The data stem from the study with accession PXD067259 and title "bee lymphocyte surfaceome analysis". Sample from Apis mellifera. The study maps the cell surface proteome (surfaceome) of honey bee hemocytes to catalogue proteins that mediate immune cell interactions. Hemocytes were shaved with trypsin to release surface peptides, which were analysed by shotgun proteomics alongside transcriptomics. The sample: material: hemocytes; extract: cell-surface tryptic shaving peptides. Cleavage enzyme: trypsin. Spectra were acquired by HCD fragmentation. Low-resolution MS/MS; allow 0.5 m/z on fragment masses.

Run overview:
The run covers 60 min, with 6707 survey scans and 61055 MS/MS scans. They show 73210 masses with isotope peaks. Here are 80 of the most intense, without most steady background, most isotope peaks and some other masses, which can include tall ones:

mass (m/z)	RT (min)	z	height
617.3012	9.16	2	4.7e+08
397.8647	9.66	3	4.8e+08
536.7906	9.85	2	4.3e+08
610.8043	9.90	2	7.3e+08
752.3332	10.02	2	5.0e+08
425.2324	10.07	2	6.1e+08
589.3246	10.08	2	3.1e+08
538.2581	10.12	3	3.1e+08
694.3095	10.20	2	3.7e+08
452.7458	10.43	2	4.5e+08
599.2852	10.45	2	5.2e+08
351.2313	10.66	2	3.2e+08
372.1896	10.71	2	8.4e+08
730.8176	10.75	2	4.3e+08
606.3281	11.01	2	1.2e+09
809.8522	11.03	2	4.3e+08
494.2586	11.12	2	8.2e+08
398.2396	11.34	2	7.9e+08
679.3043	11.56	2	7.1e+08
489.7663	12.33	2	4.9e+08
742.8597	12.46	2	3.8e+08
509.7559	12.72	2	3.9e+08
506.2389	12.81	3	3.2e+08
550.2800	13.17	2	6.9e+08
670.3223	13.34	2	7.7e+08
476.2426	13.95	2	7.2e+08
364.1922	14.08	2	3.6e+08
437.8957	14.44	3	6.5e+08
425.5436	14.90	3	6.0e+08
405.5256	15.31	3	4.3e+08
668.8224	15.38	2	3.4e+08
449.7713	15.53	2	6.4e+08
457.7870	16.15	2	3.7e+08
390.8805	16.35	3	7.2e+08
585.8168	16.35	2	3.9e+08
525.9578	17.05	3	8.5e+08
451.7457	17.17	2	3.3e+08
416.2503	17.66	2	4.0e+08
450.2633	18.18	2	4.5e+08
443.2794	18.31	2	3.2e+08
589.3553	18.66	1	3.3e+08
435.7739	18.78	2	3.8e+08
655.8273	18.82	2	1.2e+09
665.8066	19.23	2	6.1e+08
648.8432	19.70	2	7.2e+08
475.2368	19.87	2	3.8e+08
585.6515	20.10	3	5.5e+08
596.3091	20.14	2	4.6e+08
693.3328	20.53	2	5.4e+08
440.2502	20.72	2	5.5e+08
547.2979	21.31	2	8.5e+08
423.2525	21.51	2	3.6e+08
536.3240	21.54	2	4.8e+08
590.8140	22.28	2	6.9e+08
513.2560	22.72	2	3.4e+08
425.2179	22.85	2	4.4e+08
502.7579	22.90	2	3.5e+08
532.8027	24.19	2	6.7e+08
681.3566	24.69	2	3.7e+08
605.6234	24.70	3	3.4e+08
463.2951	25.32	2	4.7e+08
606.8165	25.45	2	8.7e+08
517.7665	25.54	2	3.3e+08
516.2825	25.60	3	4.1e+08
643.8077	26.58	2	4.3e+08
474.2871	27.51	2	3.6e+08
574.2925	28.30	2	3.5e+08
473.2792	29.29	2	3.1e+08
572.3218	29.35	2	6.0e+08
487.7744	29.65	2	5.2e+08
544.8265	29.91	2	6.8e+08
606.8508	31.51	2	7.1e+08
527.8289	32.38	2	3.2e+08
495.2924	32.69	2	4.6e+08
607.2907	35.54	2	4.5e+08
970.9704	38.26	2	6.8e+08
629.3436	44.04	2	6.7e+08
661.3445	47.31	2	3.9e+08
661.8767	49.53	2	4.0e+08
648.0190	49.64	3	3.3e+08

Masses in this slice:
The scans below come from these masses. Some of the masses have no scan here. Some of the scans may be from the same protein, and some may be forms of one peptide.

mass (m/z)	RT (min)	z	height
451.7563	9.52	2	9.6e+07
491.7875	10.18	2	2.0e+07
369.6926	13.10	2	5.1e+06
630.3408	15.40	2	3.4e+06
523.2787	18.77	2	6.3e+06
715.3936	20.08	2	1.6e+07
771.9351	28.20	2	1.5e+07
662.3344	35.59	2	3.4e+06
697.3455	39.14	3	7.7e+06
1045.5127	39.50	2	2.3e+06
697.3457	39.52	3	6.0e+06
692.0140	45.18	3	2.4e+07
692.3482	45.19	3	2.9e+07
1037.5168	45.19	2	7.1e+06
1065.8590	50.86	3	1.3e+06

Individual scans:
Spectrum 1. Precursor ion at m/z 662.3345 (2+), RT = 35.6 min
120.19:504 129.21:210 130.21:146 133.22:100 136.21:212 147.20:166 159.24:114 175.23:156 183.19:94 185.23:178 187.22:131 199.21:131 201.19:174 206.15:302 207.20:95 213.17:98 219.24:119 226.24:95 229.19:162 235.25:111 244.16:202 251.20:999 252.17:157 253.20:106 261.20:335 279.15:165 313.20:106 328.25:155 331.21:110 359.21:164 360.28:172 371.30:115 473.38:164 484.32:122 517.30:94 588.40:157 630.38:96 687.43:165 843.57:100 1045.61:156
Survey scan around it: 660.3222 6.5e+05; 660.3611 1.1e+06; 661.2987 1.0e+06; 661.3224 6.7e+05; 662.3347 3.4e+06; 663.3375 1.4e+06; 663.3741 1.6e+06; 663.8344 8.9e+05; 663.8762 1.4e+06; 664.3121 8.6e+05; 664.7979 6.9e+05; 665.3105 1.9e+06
Fragment matches: 147.20 is y1 +K, 261.20 is y2 +N, 360.28 is y3 +V, 473.38 is y4 +L, 588.40 is y5 +D, 687.43 is y6 +V, 843.57 is y8 +GV, 1045.61 is y10 +SD, 279.15 is b2 +MF, 129.21 is y1-H2O, 244.16 is y2-NH3, 251.20 is a2, 120.19 is Imm-F
Peptide candidates:
* MFSDGVVDLVNK (prob. 99%)
Source protein: Uncharacterized protein LOC409180 isoform X1 (LOC409180, A0A7M7IMH5)

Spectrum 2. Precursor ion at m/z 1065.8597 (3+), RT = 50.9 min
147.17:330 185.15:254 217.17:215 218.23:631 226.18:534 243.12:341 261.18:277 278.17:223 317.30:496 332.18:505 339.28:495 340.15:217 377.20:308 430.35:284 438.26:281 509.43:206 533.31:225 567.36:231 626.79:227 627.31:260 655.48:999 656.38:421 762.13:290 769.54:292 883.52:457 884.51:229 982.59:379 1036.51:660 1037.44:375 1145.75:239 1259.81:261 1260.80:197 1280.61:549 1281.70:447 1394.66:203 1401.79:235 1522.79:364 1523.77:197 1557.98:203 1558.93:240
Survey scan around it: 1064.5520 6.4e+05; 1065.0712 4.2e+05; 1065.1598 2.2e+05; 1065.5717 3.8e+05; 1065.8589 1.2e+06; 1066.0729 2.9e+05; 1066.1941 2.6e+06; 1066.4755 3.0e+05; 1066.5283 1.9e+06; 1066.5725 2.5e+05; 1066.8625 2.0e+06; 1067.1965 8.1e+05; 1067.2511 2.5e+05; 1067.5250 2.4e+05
Fragment matches: 147.17 is y1 +K, 218.23 is y2 +A, 317.30 is y3 +V, 430.35 is y4 +I, 655.48 is y6 +PQ, 769.54 is y7 +N, 883.52 is y8 +N, 982.59 is y9 +V, 1145.75 is y10 +Y, 1259.81 is y11 +N, 1036.51 is b8, 567.36 is b9^2+ +P, 1280.61 is b10 +F, 1522.79 is b12 +IE, 762.13 is b12^2+, 656.38 is y6 isotope, 884.51 is y8 isotope, 1037.44 is b8 isotope, 1260.80 is y11 isotope, 1281.70 is b10 isotope, 1523.77 is b12 isotope
Peptide candidates:
* LYDFMHDNPFIEMLAVNYVNNPQIVAK (prob. 99%)
Source protein: Uncharacterized protein LOC409180 isoform X1 (LOC409180, A0A7M7IMH5)

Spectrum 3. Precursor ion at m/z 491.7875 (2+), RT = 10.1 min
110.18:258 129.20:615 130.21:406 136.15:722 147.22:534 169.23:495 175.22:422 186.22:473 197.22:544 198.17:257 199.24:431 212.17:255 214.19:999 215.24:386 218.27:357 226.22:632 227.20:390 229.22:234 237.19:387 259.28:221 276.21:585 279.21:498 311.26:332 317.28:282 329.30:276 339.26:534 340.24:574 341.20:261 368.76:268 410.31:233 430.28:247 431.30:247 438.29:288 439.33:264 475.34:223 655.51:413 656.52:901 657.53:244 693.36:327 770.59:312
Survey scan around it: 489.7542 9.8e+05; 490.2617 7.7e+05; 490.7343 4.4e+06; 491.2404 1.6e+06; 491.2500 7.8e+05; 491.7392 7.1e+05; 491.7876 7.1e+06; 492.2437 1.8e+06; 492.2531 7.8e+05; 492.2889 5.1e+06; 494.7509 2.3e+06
Against scan 2, this peptide measures about 2213.00 Da lighter. Recurring here: scan 2's y1, y2, y3, y4 and y6.
Fragment matches: 147.22 is y1 +K, 218.27 is y2 +A, 317.28 is y3 +V, 430.28 is y4 +I, 655.51 is y6 +PQ, 214.19 is b2 +VN, 129.20 is y1-H2O, 197.22 is b2-NH3, 311.26 is b3-NH3, 186.22 is a2
Peptide candidates:
* VNNPQIVAK (prob. 99%)
Source protein: Uncharacterized protein LOC409180 isoform X1 (LOC409180, A0A7M7IMH5)

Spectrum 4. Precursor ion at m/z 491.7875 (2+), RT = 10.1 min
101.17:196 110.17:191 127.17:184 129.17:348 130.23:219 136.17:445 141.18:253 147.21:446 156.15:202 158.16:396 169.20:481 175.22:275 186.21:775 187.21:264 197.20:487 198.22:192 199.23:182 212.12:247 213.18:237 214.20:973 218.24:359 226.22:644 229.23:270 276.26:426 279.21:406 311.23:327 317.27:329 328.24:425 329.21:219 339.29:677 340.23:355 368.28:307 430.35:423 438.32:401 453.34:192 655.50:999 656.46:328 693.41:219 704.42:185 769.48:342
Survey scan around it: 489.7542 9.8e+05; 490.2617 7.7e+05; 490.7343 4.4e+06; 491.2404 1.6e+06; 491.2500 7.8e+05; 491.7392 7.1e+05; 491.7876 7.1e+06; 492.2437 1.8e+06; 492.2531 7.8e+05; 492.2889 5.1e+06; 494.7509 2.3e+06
The same precursor as scan 3 and at about the same time. The peaks in common include scan 3's b2, y1, y2, y3, y4 and y6.
Fragment matches: 147.21 is y1 +K, 218.24 is y2 +A, 317.27 is y3 +V, 430.35 is y4 +I, 655.50 is y6 +PQ, 769.48 is y7 +N, 214.20 is b2 +VN, 328.24 is b3 +N, 129.17 is y1-H2O, 197.20 is b2-NH3, 311.23 is b3-NH3, 186.21 is a2, 656.46 is y6 isotope
Peptide candidates:
* VNNPQIVAK (prob. 99%)
Source protein: Uncharacterized protein LOC409180 isoform X1 (LOC409180, A0A7M7IMH5)

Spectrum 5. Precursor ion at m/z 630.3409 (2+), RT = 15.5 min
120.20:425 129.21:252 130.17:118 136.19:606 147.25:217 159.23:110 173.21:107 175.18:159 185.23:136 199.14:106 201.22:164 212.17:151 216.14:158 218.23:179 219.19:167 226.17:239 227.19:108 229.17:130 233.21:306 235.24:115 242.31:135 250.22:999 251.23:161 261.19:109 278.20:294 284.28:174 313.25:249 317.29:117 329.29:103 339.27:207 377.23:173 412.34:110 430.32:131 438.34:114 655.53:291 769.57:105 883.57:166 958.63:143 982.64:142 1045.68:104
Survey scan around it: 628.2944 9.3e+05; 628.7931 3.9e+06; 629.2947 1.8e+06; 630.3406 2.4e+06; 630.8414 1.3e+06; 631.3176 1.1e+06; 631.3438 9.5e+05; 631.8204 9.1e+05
Against scan 3, this peptide measures about 277.11 Da heavier. Shared peaks include that scan's y1, y2, y3, y4 and y6.
Fragment matches: 147.25 is y1 +K, 218.23 is y2 +A, 317.29 is y3 +V, 430.32 is y4 +I, 655.53 is y6 +PQ, 769.57 is y7 +N, 883.57 is y8 +N, 982.64 is y9 +V, 278.20 is b2 +NY, 377.23 is b3 +V, 129.21 is y1-H2O, 201.22 is y2-NH3, 412.34 is y4-H2O, 261.19 is b2-NH3, 250.22 is a2, 136.19 is Imm-Y
Peptide candidates:
* NYVNNPQIVAK (prob. 99%)
Source protein: Uncharacterized protein LOC409180 isoform X1 (LOC409180, A0A7M7IMH5)

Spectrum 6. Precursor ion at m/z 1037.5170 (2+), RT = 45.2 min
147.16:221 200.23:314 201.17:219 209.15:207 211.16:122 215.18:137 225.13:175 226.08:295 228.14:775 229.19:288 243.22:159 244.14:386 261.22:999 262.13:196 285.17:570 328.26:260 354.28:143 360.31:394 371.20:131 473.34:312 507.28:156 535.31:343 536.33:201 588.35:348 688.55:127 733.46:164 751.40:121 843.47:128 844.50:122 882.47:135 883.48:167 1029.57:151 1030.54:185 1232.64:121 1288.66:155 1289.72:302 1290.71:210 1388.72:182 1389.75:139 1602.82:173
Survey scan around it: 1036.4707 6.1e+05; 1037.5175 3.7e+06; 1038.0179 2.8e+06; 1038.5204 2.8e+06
Against scan 1, this peptide measures about 750.36 Da heavier. The peaks in common include that scan's y1, y2, y3, y4, y5 and y8. Shifted by that mass: scan 1's b2 to 1029.57 (b9 here).
Fragment matches: 147.16 is y1 +K, 261.22 is y2 +N, 360.31 is y3 +V, 473.34 is y4 +L, 588.35 is y5 +D, 843.47 is y8 +GVV, 228.14 is b2 +NL, 285.17 is b3 +G, 535.31 is b5 +IH, 751.40 is b7 +SE, 882.47 is b8 +M, 1029.57 is b9 +F, 1288.66 is b12 +SDG, 243.22 is y2-H2O, 244.14 is y2-NH3, 211.16 is b2-NH3, 733.46 is b7-H2O, 200.23 is a2, 507.28 is a5
Peptide candidates:
* NLGIHSEMFSDGVVDLVNK (prob. 99%)
Source protein: Uncharacterized protein LOC409180 isoform X1 (LOC409180, A0A7M7IMH5)

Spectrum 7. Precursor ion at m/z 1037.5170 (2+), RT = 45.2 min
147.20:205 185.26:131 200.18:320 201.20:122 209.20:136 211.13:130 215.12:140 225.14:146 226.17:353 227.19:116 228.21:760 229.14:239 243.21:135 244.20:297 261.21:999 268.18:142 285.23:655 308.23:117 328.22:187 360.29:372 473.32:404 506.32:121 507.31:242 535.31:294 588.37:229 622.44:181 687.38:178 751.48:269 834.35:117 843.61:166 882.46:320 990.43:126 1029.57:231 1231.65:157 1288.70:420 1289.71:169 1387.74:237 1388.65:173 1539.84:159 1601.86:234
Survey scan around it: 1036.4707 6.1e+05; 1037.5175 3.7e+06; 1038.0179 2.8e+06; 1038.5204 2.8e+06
The same precursor as scan 6 and at about the same time. The peaks in common include scan 6's b9, b12, y1, y2, y3, y4, y5 and y8.
Fragment matches: 147.20 is y1 +K, 261.21 is y2 +N, 360.29 is y3 +V, 473.32 is y4 +L, 588.37 is y5 +D, 687.38 is y6 +V, 843.61 is y8 +GV, 1539.84 is y14, 228.21 is b2 +NL, 285.23 is b3 +G, 535.31 is b5 +IH, 622.44 is b6 +S, 751.48 is b7 +E, 882.46 is b8 +M, 1029.57 is b9 +F, 1231.65 is b11 +SD, 1288.70 is b12 +G, 1387.74 is b13 +V, 1601.86 is b15 +VD, 243.21 is y2-H2O, 244.20 is y2-NH3, 211.13 is b2-NH3, 268.18 is b3-NH3, 200.18 is a2, 507.31 is a5, 1289.71 is b12 isotope, 1388.65 is b13 isotope
Peptide candidates:
* NLGIHSEMFSDGVVDLVNK (prob. 99%)
Source protein: Uncharacterized protein LOC409180 isoform X1 (LOC409180, A0A7M7IMH5)

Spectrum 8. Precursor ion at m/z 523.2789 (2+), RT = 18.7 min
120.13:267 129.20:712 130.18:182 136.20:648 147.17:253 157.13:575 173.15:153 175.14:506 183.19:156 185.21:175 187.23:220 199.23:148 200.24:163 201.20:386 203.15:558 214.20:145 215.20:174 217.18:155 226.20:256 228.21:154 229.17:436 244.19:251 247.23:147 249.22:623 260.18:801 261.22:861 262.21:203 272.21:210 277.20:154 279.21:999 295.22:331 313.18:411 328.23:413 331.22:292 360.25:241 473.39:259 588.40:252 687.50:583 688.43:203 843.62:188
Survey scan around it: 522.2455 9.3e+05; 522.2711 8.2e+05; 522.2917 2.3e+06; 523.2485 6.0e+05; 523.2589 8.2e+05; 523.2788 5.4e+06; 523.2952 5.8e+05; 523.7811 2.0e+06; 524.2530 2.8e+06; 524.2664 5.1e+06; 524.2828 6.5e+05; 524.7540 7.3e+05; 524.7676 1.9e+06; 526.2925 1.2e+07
Relative to scan 1, the neutral mass is about 278.11 Da lighter. Recurring here: that scan's y1, y2, y3, y4, y5, y6 and y8.
Fragment matches: 147.17 is y1 +K, 261.22 is y2 +N, 360.25 is y3 +V, 473.39 is y4 +L, 588.40 is y5 +D, 687.50 is y6 +V, 843.62 is y8 +GV, 203.15 is b2 +SD, 260.18 is b3 +G, 129.20 is y1-H2O, 244.19 is y2-NH3, 185.21 is b2-H2O, 175.14 is a2, 331.22 is a4, 688.43 is y6 isotope
Peptide candidates:
* SDGVVDLVNK (prob. 99%)
Source protein: Uncharacterized protein LOC409180 isoform X1 (LOC409180, A0A7M7IMH5)

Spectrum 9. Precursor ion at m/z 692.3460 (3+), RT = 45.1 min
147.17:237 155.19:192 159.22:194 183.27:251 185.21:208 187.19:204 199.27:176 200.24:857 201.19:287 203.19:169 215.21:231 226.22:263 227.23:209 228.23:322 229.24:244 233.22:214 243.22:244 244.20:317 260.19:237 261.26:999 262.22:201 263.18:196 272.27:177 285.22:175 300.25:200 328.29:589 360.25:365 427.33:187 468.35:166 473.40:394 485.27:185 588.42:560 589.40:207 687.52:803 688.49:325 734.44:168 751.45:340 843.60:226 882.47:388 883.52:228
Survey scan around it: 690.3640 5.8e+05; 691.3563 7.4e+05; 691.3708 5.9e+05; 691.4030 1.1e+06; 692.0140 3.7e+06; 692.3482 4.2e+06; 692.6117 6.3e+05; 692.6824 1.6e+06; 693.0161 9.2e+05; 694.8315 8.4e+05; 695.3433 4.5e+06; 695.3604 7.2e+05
Fragment matches: 147.17 is y1 +K, 261.26 is y2 +N, 360.25 is y3 +V, 473.40 is y4 +L, 588.42 is y5 +D, 687.52 is y6 +V, 843.60 is y8 +GV, 228.23 is b2 +NL, 285.22 is b3 +G, 751.45 is b7, 882.47 is b8 +M, 243.22 is y2-H2O, 244.20 is y2-NH3, 734.44 is b7-NH3, 200.24 is a2, 589.40 is y5 isotope, 688.49 is y6 isotope, 883.52 is b8 isotope
Peptide candidates:
* NLGIHSEMFSDGVVDLVNK picked at isotope +1 (prob. 99%)
Source protein: Uncharacterized protein LOC409180 isoform X1 (LOC409180, A0A7M7IMH5)

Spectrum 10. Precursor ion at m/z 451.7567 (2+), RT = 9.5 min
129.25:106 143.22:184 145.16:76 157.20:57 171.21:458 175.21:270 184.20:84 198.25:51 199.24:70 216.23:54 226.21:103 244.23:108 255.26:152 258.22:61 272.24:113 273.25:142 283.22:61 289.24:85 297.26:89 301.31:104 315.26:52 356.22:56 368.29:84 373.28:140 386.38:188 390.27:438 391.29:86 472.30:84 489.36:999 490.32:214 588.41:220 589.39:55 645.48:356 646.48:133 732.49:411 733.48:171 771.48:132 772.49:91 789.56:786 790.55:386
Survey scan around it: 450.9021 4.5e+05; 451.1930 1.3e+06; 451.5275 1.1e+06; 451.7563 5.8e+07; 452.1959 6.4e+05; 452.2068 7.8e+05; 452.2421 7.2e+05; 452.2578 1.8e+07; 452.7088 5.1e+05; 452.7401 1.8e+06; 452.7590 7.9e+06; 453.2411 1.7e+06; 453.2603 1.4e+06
Fragment matches: 175.21 is y1 +R, 289.24 is y2 +N, 390.27 is y3 +T, 489.36 is y4 +V, 588.41 is y5 +V, 645.48 is y6 +G, 732.49 is y7 +S, 789.56 is y8 +G, 171.21 is b2 +LG, 258.22 is b3 +S, 315.26 is b4 +G, 157.20 is y1-H2O, 272.24 is y2-NH3, 373.28 is y3-NH3, 472.30 is y4-NH3, 771.48 is y8-H2O, 297.26 is b4-H2O, 143.22 is a2, 386.38 is y8-H2O^2+ or a5, 391.29 is y3 isotope, 490.32 is y4 isotope, 589.39 is y5 isotope, 646.48 is y6 isotope, 733.48 is y7 isotope, 790.55 is y8 isotope
Peptide candidates:
* LGSGVVTNR (prob. 99%)
Source protein: Uncharacterized protein LOC409180 isoform X1 (LOC409180, A0A7M7IMH5)

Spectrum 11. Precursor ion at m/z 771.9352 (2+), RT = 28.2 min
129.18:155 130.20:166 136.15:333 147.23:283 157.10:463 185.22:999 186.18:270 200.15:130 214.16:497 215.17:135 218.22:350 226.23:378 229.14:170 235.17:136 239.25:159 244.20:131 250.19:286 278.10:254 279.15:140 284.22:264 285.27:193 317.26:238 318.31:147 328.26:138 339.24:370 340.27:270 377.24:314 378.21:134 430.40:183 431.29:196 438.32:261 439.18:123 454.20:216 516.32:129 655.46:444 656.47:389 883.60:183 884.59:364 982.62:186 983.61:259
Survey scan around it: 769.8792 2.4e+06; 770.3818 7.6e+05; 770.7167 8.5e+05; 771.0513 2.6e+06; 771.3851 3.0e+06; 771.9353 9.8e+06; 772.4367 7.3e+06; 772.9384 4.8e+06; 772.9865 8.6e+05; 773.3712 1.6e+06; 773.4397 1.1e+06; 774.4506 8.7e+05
Compared with scan 5, the neutral mass is about 283.19 Da heavier. Recurring here: scan 5's y1, y2, y3, y4, y6, y8 and y9.
Fragment matches: 147.23 is y1 +K, 218.22 is y2 +A, 317.26 is y3 +V, 430.40 is y4 +I, 655.46 is y6 +PQ, 883.60 is y8 +NN, 982.62 is y9 +V, 185.22 is b2 +LA, 284.22 is b3 +V, 129.18 is y1-H2O, 130.20 is y1-NH3, 200.15 is y2-H2O, 157.10 is a2, 136.15 is Imm-Y
Peptide candidates:
* LAVNYVNNPQIVAK (prob. 99%)
Source protein: Uncharacterized protein LOC409180 isoform X1 (LOC409180, A0A7M7IMH5)

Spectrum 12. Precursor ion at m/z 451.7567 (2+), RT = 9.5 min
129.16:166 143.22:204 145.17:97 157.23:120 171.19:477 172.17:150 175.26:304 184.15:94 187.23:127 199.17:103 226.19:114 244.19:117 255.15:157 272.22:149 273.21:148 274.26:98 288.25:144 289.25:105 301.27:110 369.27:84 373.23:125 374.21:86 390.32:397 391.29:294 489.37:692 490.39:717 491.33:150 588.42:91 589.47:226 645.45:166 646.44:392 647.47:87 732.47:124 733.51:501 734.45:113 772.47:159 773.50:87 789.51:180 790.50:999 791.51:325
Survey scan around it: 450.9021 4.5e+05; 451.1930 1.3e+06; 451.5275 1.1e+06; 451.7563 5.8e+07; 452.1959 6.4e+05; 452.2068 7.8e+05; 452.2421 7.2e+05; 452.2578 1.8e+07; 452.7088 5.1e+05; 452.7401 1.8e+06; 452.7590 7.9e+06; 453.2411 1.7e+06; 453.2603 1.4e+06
Same precursor as scan 10 and at about the same time. Recurring here: that scan's y1, y2, y3, y4, y5, y6, y7 and y8.
Fragment matches: 175.26 is y1 +R, 289.25 is y2 +N, 390.32 is y3 +T, 489.37 is y4 +V, 588.42 is y5 +V, 645.45 is y6 +G, 732.47 is y7 +S, 789.51 is y8 +G, 171.19 is b2 +LG, 157.23 is y1-H2O, 272.22 is y2-NH3, 373.23 is y3-NH3, 772.47 is y8-NH3, 143.22 is a2, 773.50 is y8-NH3 isotope
Peptide candidates:
* LGSGVVTNR (prob. 99%)
Source protein: Uncharacterized protein LOC409180 isoform X1 (LOC409180, A0A7M7IMH5)

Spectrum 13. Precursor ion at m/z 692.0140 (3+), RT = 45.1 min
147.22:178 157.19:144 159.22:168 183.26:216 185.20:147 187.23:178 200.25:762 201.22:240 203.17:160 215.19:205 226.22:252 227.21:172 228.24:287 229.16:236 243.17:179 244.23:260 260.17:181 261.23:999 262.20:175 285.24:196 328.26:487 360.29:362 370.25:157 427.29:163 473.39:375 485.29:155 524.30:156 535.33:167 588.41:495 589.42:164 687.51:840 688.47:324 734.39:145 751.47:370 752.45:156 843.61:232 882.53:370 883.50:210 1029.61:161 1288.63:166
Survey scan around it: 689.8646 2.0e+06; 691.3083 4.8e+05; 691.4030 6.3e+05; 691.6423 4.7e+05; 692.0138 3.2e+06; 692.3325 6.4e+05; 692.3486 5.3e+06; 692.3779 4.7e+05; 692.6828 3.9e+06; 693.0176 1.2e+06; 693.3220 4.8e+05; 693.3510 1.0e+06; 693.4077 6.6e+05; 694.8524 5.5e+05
Same neutral mass as scan 6, at another charge and at about the same time. Shared peaks include that scan's b9, b12, y1, y2, y3, y4, y5 and y8.
Fragment matches: 147.22 is y1 +K, 261.23 is y2 +N, 360.29 is y3 +V, 473.39 is y4 +L, 588.41 is y5 +D, 687.51 is y6 +V, 843.61 is y8 +GV, 228.24 is b2 +NL, 285.24 is b3 +G, 535.33 is b5 +IH, 751.47 is b7 +SE, 882.53 is b8 +M, 1029.61 is b9 +F, 1288.63 is b12 +SDG, 243.17 is y2-H2O, 244.23 is y2-NH3, 734.39 is b7-NH3, 200.25 is a2, 589.42 is y5 isotope, 688.47 is y6 isotope, 752.45 is b7 isotope, 883.50 is b8 isotope
Peptide candidates:
* NLGIHSEMFSDGVVDLVNK (prob. 99%)
Source protein: Uncharacterized protein LOC409180 isoform X1 (LOC409180, A0A7M7IMH5)

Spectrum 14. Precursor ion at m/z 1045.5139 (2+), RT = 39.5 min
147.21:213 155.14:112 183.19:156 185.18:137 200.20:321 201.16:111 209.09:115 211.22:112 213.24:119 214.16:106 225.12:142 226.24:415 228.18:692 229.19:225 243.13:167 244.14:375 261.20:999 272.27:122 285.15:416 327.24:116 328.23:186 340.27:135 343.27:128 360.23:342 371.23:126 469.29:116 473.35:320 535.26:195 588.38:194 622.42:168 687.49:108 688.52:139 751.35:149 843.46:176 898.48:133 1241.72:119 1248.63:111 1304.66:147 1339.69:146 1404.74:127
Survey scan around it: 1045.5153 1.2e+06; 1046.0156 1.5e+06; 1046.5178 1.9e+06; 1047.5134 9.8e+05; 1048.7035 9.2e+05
Relative to scan 13, the neutral mass is about 15.99 Da heavier. Recurring here: that scan's b7, y1, y2, y3, y4, y5, y6 and y8. Shifted by that mass: that scan's b8 to 898.48, b12 to 1304.66.
Fragment matches: 147.21 is y1 +K, 261.20 is y2 +N, 360.23 is y3 +V, 473.35 is y4 +L, 588.38 is y5 +D, 687.49 is y6 +V, 843.46 is y8 +GV, 1339.69 is y12, 228.18 is b2 +NL, 285.15 is b3 +G, 535.26 is b5 +IH, 622.42 is b6 +S, 751.35 is b7 +E, 898.48 is b8 +M(+15.99), 1304.66 is b12, 243.13 is y2-H2O, 244.14 is y2-NH3, 343.27 is y3-NH3, 211.22 is b2-NH3, 200.20 is a2
Peptide candidates:
* NLGIHSEM(+15.99)FSDGVVDLVNK (prob. 99%)
Source protein: Uncharacterized protein LOC409180 isoform X1 (LOC409180, A0A7M7IMH5)

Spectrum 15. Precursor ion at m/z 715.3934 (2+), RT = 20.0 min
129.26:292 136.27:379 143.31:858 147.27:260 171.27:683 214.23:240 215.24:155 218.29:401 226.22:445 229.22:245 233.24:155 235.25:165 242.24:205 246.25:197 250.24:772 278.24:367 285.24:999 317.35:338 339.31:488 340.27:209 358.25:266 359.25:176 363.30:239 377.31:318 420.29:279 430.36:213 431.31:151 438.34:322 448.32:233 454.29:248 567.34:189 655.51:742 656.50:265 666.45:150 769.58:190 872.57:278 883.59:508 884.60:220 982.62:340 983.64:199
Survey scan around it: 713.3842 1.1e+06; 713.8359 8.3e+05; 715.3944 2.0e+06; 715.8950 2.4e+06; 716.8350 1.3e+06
Against scan 11, the neutral mass is about 113.08 Da lighter. Recurring here: that scan's y1, y2, y3, y6, y8 and y9. Moved by the same mass: that scan's b3 to 171.27 (b2 here).
Fragment matches: 147.27 is y1 +K, 218.29 is y2 +A, 317.35 is y3 +V, 655.51 is y6 +PQI, 769.58 is y7 +N, 883.59 is y8 +N, 982.62 is y9 +V, 171.27 is b2 +AV, 285.24 is b3 +N, 448.32 is b4 +Y, 872.57 is b8, 129.26 is y1-H2O, 143.31 is a2, 420.29 is a4, 430.36 is b4-H2O or y4, 136.27 is Imm-Y, 656.50 is y6 isotope, 884.60 is y8 isotope, 983.64 is y9 isotope
Peptide candidates:
* AVNYVNNPQIVAK (prob. 99%)
Source protein: Uncharacterized protein LOC409180 isoform X1 (LOC409180, A0A7M7IMH5)

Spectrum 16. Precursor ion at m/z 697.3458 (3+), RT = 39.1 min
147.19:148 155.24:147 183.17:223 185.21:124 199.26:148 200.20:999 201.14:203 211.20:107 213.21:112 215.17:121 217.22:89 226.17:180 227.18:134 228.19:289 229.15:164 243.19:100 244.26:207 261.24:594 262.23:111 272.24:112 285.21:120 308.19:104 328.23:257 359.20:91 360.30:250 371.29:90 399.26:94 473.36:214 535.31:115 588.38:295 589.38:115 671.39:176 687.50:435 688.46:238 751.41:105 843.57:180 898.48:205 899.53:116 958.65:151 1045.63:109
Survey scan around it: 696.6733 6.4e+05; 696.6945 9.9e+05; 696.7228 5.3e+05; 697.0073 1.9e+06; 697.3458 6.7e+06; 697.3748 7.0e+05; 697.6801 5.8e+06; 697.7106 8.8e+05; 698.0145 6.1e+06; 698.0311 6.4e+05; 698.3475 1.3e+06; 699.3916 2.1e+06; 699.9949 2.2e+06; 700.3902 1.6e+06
Same neutral mass as scan 14, at another charge and at about the same time. Shared peaks include scan 14's b8, y1, y2, y3, y4, y5, y6 and y8.
Fragment matches: 147.19 is y1 +K, 261.24 is y2 +N, 360.30 is y3 +V, 473.36 is y4 +L, 588.38 is y5 +D, 687.50 is y6 +V, 843.57 is y8 +GV, 958.65 is y9 +D, 228.19 is b2 +NL, 285.21 is b3 +G, 535.31 is b5 +IH, 751.41 is b7 +SE, 898.48 is b8 +M(+15.99), 243.19 is y2-H2O, 211.20 is b2-NH3, 200.20 is a2, 1045.63 is y10 or b9, 589.38 is y5 isotope, 688.46 is y6 isotope, 899.53 is b8 isotope
Peptide candidates:
* NLGIHSEM(+15.99)FSDGVVDLVNK (prob. 99%)
Source protein: Uncharacterized protein LOC409180 isoform X1 (LOC409180, A0A7M7IMH5)

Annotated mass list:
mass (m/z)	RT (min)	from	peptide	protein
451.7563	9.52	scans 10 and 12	LGSGVVTNR	Uncharacterized protein LOC409180 isoform X1 (A0A7M7IMH5)
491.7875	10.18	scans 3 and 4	VNNPQIVAK	Uncharacterized protein LOC409180 isoform X1 (A0A7M7IMH5)
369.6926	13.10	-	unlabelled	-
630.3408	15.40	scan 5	NYVNNPQIVAK	Uncharacterized protein LOC409180 isoform X1 (A0A7M7IMH5)
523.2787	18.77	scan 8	SDGVVDLVNK	Uncharacterized protein LOC409180 isoform X1 (A0A7M7IMH5)
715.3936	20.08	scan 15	AVNYVNNPQIVAK	Uncharacterized protein LOC409180 isoform X1 (A0A7M7IMH5)
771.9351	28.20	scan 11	LAVNYVNNPQIVAK	Uncharacterized protein LOC409180 isoform X1 (A0A7M7IMH5)
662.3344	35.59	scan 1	MFSDGVVDLVNK	Uncharacterized protein LOC409180 isoform X1 (A0A7M7IMH5)
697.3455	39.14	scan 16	NLGIHSEM(+15.99)FSDGVVDLVNK	Uncharacterized protein LOC409180 isoform X1 (A0A7M7IMH5)
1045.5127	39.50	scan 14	NLGIHSEM(+15.99)FSDGVVDLVNK	Uncharacterized protein LOC409180 isoform X1 (A0A7M7IMH5)
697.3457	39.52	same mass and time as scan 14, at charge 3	NLGIHSEM(+15.99)FSDGVVDLVNK	Uncharacterized protein LOC409180 isoform X1 (A0A7M7IMH5)
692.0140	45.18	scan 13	NLGIHSEMFSDGVVDLVNK	Uncharacterized protein LOC409180 isoform X1 (A0A7M7IMH5)
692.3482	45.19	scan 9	NLGIHSEMFSDGVVDLVNK picked at isotope +1	Uncharacterized protein LOC409180 isoform X1 (A0A7M7IMH5)
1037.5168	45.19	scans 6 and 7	NLGIHSEMFSDGVVDLVNK	Uncharacterized protein LOC409180 isoform X1 (A0A7M7IMH5)
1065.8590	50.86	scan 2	LYDFMHDNPFIEMLAVNYVNNPQIVAK	Uncharacterized protein LOC409180 isoform X1 (A0A7M7IMH5)

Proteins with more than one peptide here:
- Scans 1, 2, 3, 4, 5, 6, 7, 8, 9, 10, 11, 12, 13, 14, 15 and 16: 9 peptides of Uncharacterized protein LOC409180 isoform X1 (LOC409180, A0A7M7IMH5). These scans cover residues 277-295, 321-347 and 420-428 of its 481 residues.